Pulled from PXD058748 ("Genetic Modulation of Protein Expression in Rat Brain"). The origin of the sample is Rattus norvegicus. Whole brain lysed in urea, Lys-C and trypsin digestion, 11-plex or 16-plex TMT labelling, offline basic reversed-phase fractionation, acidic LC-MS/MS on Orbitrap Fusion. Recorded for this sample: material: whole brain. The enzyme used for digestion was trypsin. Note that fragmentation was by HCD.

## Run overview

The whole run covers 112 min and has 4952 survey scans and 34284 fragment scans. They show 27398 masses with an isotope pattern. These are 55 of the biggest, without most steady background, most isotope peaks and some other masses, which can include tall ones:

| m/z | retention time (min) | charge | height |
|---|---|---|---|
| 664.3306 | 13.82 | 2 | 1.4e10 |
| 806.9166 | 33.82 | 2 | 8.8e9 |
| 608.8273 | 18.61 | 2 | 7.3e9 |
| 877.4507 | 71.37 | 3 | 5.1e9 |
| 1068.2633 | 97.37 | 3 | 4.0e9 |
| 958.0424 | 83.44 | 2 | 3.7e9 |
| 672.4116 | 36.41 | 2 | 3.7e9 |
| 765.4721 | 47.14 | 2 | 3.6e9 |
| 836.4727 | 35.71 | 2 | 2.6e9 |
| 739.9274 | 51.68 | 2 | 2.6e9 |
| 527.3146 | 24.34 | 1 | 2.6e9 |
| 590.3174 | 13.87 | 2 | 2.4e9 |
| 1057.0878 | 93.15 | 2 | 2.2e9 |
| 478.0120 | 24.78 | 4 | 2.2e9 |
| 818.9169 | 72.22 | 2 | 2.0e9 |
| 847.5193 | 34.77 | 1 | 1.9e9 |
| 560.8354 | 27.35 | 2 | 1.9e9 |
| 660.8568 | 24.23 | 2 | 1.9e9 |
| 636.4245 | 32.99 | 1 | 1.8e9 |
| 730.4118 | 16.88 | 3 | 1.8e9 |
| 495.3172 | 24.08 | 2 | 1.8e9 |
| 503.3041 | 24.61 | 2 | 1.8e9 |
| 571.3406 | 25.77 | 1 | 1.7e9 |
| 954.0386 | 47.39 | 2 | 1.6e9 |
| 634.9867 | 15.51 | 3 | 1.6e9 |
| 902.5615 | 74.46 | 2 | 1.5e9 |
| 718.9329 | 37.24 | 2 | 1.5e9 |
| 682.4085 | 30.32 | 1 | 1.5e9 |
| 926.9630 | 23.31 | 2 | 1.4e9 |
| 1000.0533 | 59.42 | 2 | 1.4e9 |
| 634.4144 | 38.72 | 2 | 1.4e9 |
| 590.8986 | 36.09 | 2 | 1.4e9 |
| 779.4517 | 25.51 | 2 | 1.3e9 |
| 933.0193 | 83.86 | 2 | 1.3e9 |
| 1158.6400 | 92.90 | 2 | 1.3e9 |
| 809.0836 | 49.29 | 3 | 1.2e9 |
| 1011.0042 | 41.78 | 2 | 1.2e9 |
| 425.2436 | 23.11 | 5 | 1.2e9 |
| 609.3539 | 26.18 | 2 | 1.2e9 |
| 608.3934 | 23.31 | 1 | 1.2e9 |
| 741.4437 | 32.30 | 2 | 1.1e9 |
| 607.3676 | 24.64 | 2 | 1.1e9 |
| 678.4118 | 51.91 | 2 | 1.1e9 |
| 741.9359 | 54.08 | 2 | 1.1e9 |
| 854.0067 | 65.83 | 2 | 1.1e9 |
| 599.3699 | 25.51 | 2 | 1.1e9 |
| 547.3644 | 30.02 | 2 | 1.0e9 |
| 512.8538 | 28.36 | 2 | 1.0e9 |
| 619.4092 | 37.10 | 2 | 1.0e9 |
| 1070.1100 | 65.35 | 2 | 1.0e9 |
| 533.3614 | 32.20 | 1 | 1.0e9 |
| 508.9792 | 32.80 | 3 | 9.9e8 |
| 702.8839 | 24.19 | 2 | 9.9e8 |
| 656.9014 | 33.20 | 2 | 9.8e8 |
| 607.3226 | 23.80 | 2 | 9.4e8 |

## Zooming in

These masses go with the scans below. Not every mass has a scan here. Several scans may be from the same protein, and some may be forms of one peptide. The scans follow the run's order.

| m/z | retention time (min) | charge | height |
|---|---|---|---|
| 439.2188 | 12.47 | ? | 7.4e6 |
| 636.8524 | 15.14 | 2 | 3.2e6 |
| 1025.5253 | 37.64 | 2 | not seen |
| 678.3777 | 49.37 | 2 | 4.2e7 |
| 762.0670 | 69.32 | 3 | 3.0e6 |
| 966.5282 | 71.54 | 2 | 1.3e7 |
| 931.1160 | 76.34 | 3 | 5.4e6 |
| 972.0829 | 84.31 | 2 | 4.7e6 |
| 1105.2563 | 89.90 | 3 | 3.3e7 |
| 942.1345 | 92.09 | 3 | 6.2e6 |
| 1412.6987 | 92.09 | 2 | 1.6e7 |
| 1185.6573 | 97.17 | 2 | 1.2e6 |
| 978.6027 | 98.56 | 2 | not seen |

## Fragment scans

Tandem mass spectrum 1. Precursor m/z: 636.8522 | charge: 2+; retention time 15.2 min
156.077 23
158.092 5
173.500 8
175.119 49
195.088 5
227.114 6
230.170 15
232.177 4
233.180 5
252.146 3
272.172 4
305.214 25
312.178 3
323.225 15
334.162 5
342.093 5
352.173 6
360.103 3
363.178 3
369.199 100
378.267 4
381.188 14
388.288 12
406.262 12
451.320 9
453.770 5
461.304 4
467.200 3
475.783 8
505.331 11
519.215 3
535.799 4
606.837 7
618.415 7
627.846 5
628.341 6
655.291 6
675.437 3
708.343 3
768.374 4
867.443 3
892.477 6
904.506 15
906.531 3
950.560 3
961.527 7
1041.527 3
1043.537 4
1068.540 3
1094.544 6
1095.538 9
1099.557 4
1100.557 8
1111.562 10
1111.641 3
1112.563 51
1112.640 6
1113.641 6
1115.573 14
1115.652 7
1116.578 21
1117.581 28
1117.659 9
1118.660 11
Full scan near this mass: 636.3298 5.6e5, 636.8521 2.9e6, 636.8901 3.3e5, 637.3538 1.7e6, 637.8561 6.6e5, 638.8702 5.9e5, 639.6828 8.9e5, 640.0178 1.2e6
Peptide call: (+304.21)-TVLGNDGHR
Certainty: almost certain, 99%
Peak labels: 175.119 y1 | 312.178 y2 | 369.199 y3 | 655.291 y6 | 768.374 y7 | 867.443 y8 | 406.262 b1 | 505.331 b2 | 618.415 b3 | 675.437 b4 | 904.506 b6 | 961.527 b7 | 158.092 y1-NH3 | 352.173 y3-NH3 | 467.200 y4-NH3 | 378.267 a1 | 627.846 precursor-H2O^2 | 628.341 precursor-NH3^2 | 305.214 intact tag

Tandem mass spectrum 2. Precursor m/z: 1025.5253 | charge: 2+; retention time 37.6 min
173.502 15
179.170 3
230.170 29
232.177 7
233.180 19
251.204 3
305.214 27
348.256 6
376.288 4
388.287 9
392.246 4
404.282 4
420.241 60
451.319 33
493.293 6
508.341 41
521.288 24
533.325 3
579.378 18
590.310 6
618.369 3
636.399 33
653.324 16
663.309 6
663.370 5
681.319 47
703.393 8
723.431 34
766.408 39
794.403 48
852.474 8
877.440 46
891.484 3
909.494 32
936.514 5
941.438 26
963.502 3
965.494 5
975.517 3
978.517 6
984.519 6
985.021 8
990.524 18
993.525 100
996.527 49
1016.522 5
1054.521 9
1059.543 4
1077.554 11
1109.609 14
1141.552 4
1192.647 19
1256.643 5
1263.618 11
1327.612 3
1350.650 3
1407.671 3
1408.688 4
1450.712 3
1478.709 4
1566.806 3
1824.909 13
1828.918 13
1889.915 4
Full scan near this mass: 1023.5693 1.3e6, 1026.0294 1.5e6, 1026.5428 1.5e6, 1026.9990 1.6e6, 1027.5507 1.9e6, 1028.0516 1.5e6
Peptide call: (+304.21)-DTC(+57.02)IM(+15.99)ISGESGAGK(+304.21)
Certainty: almost certain, 99%
Peak labels: 451.319 y1 | 508.341 y2 | 579.378 y3 | 636.399 y4 | 723.431 y5 | 852.474 y6 | 909.494 y7 | 996.527 y8 | 1109.609 y9 | 1256.643 y10 | 420.241 b1 | 521.288 b2 | 681.319 b3 | 794.403 b4 | 941.438 b5 | 1054.521 b6 | 1141.552 b7 | 1327.612 b9 | 891.484 y7-H2O | 978.517 y8-H2O | 1192.647 y10-CH4SO | 1566.806 y13-CH4SO | 663.309 b3-H2O | 877.440 b5-CH4SO | 990.524 b6-CH4SO | 1077.554 b7-CH4SO | 1263.618 b9-CH4SO | 1350.650 b10-CH4SO | 1407.671 b11-CH4SO | 1478.709 b12-CH4SO | 392.246 a1 | 493.293 a2 | 653.324 a3 | 766.408 a4 | 993.525 precursor-CH4SO^2 | 1016.522 precursor-H2O^2 | 305.214 intact tag

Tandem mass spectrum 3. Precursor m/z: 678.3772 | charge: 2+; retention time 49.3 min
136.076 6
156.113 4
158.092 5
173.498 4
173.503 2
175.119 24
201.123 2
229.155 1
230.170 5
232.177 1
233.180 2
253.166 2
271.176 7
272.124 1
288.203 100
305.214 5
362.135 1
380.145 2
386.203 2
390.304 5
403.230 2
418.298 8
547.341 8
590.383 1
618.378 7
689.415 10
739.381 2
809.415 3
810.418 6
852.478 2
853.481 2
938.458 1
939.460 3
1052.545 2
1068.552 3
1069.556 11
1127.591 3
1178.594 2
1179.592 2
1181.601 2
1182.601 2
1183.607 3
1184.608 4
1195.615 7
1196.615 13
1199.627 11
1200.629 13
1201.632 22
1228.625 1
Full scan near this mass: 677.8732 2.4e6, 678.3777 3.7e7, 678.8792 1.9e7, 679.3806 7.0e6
Peptide call: (+304.21)-LEAAYTDLR
Certainty: almost certain, 99%
Peak labels: 175.119 y1 | 288.203 y2 | 403.230 y3 | 809.415 y7 | 938.458 y8 | 418.298 b1 | 547.341 b2 | 618.378 b3 | 689.415 b4 | 852.478 b5 | 1068.552 b7 | 158.092 y1-NH3 | 271.176 y2-NH3 | 386.203 y3-NH3 | 390.304 a1 | 590.383 a3 | 272.124 int EAA | 362.135 int YTD-H2O | 380.145 int YTD | 136.076 Imm-Y | 305.214 intact tag

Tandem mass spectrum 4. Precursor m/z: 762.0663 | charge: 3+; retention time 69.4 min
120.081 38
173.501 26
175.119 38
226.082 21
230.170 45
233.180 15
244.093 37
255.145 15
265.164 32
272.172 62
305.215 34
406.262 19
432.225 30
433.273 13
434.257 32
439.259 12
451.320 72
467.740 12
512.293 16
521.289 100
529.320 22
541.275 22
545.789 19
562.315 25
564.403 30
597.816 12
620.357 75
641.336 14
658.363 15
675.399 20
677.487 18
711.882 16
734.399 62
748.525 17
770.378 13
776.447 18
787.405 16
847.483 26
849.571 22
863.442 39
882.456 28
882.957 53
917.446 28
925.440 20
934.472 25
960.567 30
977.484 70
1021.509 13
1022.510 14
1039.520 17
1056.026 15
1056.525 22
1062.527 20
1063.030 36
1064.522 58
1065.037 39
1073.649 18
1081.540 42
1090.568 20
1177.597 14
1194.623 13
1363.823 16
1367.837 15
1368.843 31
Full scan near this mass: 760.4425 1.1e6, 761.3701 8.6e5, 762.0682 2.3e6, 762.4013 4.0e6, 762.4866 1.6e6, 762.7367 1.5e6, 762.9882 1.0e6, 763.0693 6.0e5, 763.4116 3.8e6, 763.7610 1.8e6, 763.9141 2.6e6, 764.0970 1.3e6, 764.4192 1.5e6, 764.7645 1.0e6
Peptide call: (+304.21)-TDVNENLIFFEETRPR
Certainty: almost certain, 99%
Peak labels: 175.119 y1 | 272.172 y2 | 529.320 y4 | 265.164 y4^2 | 658.363 y5 | 787.405 y6 | 934.472 y7 | 467.740 y7^2 | 1081.540 y8 | 541.275 y8^2 | 1194.623 y9 | 597.816 y9^2 | 882.456 y14^2 | 406.262 b1 | 521.289 b2 | 620.357 b3 | 734.399 b4 | 863.442 b5 | 977.484 b6 | 1090.568 b7 | 255.145 y2-NH3 | 512.293 y4-NH3 | 641.336 y5-NH3 | 770.378 y6-NH3 | 917.446 y7-NH3 | 1064.522 y8-NH3 | 1177.597 y9-NH3 | 226.082 int NE-H2O | 244.093 int NE | 120.081 Imm-F | 305.215 intact tag | 882.957 y14^2+i

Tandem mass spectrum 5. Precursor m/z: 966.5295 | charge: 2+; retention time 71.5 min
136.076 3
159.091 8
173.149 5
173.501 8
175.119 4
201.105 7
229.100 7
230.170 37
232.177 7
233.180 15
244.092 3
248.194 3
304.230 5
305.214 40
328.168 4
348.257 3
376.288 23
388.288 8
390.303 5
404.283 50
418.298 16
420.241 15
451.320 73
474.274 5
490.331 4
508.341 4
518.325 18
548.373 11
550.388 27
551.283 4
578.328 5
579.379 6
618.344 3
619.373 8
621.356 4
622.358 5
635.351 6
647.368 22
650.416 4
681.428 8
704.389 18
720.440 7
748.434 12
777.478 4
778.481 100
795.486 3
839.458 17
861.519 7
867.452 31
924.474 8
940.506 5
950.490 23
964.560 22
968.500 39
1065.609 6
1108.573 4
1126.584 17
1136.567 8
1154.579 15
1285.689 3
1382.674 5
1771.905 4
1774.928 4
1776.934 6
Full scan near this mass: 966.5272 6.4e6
Peptide call: (+304.21)-VNEGYTWPMVK(+304.21)
Certainty: almost certain, 99%
Peak labels: 451.320 y1 | 550.388 y2 | 681.428 y3 | 778.481 y4 | 964.560 y5 | 1065.609 y6 | 1285.689 y8 | 404.283 b1 | 518.325 b2 | 647.368 b3 | 704.389 b4 | 867.452 b5 | 968.500 b6 | 1154.579 b7 | 1382.674 b9 | 474.274 y5-NH3^2 | 950.490 b6-H2O | 1136.567 b7-H2O | 376.288 a1 | 490.331 a2 | 619.373 a3 | 839.458 a5 | 940.506 a6 | 1126.584 a7 | 201.105 int PM-CO | 229.100 int PM | 244.092 int NE | 328.168 int PMV | 136.076 Imm-Y | 159.091 Imm-W | 305.214 intact tag

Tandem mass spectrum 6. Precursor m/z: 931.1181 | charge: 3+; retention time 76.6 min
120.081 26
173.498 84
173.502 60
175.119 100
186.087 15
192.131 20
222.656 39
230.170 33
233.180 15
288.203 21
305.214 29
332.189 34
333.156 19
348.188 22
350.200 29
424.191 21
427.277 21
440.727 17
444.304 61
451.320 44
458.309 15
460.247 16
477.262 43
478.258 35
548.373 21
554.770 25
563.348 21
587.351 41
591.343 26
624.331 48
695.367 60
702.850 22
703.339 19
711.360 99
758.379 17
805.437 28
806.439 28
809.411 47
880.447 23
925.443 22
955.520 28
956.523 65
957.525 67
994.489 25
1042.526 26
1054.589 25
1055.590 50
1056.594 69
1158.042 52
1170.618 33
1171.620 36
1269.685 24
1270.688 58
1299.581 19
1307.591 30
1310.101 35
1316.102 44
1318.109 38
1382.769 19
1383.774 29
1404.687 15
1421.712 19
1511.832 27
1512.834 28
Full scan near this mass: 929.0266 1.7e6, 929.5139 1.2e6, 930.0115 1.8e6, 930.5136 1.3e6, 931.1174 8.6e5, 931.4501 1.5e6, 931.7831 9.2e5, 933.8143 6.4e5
Peptide call: (+304.21)-GDFANANNFDNTFGQVSEDLRR
Certainty: highly likely, 90%
Peak labels: 175.119 y1 | 444.304 y3 | 222.656 y3^2 | 1421.712 y12 | 711.360 y12^2 | 1158.042 y20^2 | 477.262 b2 | 624.331 b3 | 695.367 b4 | 809.411 b5 | 880.447 b6 | 994.489 b7 | 427.277 y3-NH3 | 758.379 y6-NH3 | 1042.526 y9-NH3 | 1404.687 y12-NH3 | 702.850 y12-NH3^2 | 925.443 precursor-NH3^3 | 333.156 int FAN | 120.081 Imm-F | 305.214 intact tag

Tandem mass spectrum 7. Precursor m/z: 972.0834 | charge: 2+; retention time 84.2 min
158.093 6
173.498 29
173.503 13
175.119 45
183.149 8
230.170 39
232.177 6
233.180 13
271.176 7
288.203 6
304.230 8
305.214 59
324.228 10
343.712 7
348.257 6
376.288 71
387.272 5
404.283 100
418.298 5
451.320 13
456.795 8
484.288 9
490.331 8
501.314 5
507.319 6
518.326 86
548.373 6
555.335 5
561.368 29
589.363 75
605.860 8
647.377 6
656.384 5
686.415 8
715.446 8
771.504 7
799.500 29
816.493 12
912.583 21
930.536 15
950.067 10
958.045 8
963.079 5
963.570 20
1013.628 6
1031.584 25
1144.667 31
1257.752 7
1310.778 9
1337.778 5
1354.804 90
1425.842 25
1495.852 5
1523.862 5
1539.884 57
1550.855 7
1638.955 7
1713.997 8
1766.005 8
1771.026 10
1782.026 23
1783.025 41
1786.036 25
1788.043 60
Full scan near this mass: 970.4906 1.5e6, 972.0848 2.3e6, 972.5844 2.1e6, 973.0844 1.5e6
Peptide call: (+304.21)-VNAPILTNTTLNVIR
Certainty: almost certain, 99%
Peak labels: 175.119 y1 | 288.203 y2 | 387.272 y3 | 501.314 y4 | 715.446 y6 | 816.493 y7 | 930.536 y8 | 1031.584 y9 | 1144.667 y10 | 1257.752 y11 | 1354.804 y12 | 1425.842 y13 | 1539.884 y14 | 404.283 b1 | 518.326 b2 | 589.363 b3 | 686.415 b4 | 799.500 b5 | 912.583 b6 | 1013.628 b7 | 158.093 y1-NH3 | 271.176 y2-NH3 | 484.288 y4-NH3 | 1337.778 y12-NH3 | 376.288 a1 | 490.331 a2 | 561.368 a3 | 771.504 a5 | 963.079 precursor-H2O^2 | 963.570 precursor-NH3^2 | 324.228 int PIL | 305.214 intact tag

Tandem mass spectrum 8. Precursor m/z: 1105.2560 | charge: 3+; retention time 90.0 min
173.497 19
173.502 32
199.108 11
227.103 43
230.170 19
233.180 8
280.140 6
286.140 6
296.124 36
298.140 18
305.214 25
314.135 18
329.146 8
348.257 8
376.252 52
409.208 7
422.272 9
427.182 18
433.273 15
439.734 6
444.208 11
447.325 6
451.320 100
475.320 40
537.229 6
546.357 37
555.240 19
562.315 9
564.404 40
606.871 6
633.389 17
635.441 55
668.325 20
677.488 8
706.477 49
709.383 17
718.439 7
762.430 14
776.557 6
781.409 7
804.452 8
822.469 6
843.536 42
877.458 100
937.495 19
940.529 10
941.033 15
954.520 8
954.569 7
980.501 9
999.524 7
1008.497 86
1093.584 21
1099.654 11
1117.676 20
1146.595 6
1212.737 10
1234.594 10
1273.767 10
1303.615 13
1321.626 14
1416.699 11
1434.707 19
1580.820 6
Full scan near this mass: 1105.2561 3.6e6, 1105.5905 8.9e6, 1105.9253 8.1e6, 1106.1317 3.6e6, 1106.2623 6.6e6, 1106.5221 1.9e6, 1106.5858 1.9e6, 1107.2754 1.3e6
Peptide call: (+304.21)-AVASEDMPESLPEAEQLLQQHAAIK(+304.21)
Certainty: almost certain, 99%
Peak labels: 451.320 y1 | 564.404 y2 | 635.441 y3 | 706.477 y4 | 843.536 y5 | 422.272 y5^2 | 1099.654 y7 | 1212.737 y8 | 606.871 y8^2 | 940.529 y14^2 | 376.252 b1 | 475.320 b2 | 546.357 b3 | 633.389 b4 | 762.430 b5 | 877.458 b6 | 1008.497 b7 | 1234.594 b9 | 1321.626 b10 | 1434.707 b11 | 954.569 y6-NH3 | 1303.615 b10-H2O | 1416.699 b11-H2O | 348.257 a1 | 447.325 a2 | 980.501 a7 | 199.108 int PE-CO | 227.103 int PE | 280.140 int HAA | 296.124 int PES-H2O | 298.140 int PEA | 314.135 int PES | 329.146 int AEQ | 427.182 int PEAE | 555.240 int PEAEQ | 668.325 int PEAEQL | 305.214 intact tag | 941.033 y14^2+i

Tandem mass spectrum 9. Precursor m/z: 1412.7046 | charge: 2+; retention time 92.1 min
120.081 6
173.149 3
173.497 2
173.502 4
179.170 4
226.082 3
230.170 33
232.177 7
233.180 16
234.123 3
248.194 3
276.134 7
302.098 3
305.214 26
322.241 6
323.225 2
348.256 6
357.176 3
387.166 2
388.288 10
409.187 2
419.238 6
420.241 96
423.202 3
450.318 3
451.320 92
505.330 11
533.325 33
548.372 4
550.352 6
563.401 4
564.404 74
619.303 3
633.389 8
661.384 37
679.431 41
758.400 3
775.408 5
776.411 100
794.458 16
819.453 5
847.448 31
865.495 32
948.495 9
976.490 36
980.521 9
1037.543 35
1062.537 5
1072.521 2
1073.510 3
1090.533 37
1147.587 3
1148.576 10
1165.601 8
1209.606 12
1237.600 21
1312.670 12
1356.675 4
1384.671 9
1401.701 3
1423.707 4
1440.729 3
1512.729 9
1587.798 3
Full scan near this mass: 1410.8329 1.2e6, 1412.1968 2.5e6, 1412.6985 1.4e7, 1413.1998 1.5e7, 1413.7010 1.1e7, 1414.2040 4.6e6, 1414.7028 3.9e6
Peptide call: (+304.21)-DLQDAENFFQFQGDADDLK(+304.21)
Certainty: almost certain, 99%
Peak labels: 451.320 y1 | 564.404 y2 | 679.431 y3 | 794.458 y4 | 865.495 y5 | 980.521 y6 | 1037.543 y7 | 1165.601 y8 | 1312.670 y9 | 1440.729 y10 | 1587.798 y11 | 420.241 b1 | 533.325 b2 | 661.384 b3 | 776.411 b4 | 847.448 b5 | 976.490 b6 | 1090.533 b7 | 1237.600 b8 | 1384.671 b9 | 1512.729 b10 | 1147.587 y8-H2O | 1148.576 y8-NH3 | 1423.707 y10-NH3 | 758.400 b4-H2O | 1072.521 b7-H2O | 1073.510 b7-NH3 | 505.330 a2 | 633.389 a3 | 819.453 a5 | 948.495 a6 | 1062.537 a7 | 1209.606 a8 | 1356.675 a9 | 276.134 int FQ | 302.098 int DAD | 357.176 int LQD | 409.187 int NFF | 423.202 int FFQ | 120.081 Imm-F | 305.214 intact tag

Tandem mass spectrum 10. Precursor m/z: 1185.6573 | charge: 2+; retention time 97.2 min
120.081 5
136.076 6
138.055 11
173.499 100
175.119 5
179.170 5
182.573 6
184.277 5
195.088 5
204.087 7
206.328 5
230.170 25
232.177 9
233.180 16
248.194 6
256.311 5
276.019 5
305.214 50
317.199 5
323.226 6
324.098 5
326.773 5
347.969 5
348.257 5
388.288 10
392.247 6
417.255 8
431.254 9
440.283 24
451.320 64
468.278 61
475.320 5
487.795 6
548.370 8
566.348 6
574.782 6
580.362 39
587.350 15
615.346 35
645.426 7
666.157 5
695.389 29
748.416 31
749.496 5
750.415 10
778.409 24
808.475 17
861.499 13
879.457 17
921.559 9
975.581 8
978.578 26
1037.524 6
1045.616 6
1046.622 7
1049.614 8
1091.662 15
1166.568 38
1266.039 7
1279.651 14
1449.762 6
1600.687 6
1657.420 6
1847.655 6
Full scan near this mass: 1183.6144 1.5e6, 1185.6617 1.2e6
Peptide call: (+304.21)-YFYTGTEILGLIDEK(+304.21)
Certainty: almost certain, 99%
Peak labels: 451.320 y1 | 580.362 y2 | 695.389 y3 | 808.475 y4 | 921.559 y5 | 978.578 y6 | 1091.662 y7 | 468.278 b1 | 615.346 b2 | 778.409 b3 | 879.457 b4 | 1037.524 b6 | 1166.568 b7 | 1279.651 b8 | 1449.762 b10 | 440.283 a1 | 587.350 a2 | 750.415 a3 | 120.081 Imm-F | 136.076 Imm-Y | 305.214 intact tag

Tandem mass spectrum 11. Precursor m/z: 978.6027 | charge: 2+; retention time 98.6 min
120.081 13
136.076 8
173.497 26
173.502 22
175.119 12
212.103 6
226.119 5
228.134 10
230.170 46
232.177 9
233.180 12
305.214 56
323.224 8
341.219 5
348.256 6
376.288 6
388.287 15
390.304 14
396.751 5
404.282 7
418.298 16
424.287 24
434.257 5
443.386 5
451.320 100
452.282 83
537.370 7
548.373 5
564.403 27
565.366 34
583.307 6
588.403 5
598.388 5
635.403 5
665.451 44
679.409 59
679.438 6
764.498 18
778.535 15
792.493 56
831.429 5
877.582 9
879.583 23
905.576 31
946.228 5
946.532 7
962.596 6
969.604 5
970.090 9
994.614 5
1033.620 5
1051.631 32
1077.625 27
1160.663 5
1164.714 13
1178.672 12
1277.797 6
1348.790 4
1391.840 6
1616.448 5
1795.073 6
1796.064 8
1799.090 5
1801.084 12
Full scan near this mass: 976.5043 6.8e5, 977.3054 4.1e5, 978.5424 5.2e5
Peptide call: (+304.21)-FLNLLGDTITLK(+304.21)
Certainty: almost certain, 99%
Peak labels: 451.320 y1 | 564.403 y2 | 665.451 y3 | 778.535 y4 | 879.583 y5 | 994.614 y6 | 1051.631 y7 | 1164.714 y8 | 1277.797 y9 | 1391.840 y10 | 452.282 b1 | 565.366 b2 | 679.409 b3 | 792.493 b4 | 905.576 b5 | 962.596 b6 | 1077.625 b7 | 1178.672 b8 | 1033.620 y7-H2O | 1160.663 b8-H2O | 424.287 a1 | 537.370 a2 | 764.498 a4 | 877.582 a5 | 969.604 precursor-H2O^2 | 970.090 precursor-NH3^2 | 228.134 int LN | 341.219 int LNL | 120.081 Imm-F | 305.214 intact tag

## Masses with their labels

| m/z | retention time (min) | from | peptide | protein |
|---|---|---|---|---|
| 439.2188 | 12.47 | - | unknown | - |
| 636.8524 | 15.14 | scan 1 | (+304.21)-TVLGNDGHR | Fga |
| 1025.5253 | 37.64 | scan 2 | (+304.21)-DTC(+57.02)IM(+15.99)ISGESGAGK(+304.21) | Myo1d |
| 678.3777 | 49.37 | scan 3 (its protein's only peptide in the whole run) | (+304.21)-LEAAYTDLR | Tbca (rests on one peptide) |
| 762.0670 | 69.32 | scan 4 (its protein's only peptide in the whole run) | (+304.21)-TDVNENLIFFEETRPR | Frmpd3 (rests on one peptide) |
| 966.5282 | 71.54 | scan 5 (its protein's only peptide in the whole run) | (+304.21)-VNEGYTWPMVK(+304.21) | Fam151b (rests on one peptide) |
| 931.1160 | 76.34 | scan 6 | (+304.21)-GDFANANNFDNTFGQVSEDLRR | Fga |
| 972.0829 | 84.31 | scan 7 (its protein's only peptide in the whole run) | (+304.21)-VNAPILTNTTLNVIR | Vps50 (rests on one peptide) |
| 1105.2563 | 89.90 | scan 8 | (+304.21)-AVASEDMPESLPEAEQLLQQHAAIK(+304.21) | Spectrin beta chain (A6HCB4) |
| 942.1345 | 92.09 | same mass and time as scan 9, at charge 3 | (+304.21)-DLQDAENFFQFQGDADDLK(+304.21) | Spectrin beta chain (A6HCB4) |
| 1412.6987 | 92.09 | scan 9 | (+304.21)-DLQDAENFFQFQGDADDLK(+304.21) | Spectrin beta chain (A6HCB4) |
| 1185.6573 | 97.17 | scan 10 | (+304.21)-YFYTGTEILGLIDEK(+304.21) | Spectrin beta chain (A6HCB4) |
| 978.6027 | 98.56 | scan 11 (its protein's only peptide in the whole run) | (+304.21)-FLNLLGDTITLK(+304.21) | Garnl3 (rests on one peptide) |

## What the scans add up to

- Scans 1 and 6: 2 peptides of Fibrinogen alpha chain (Fga, P06399). These scans cover residues 116-137 and 411-419 of its 782 residues.
- Scans 8, 9 and 10: 3 peptides of Spectrin beta chain (LOC314251, A6HCB4). These scans cover residues 738-756, 1083-1107 and 1812-1826 of its 2347 residues.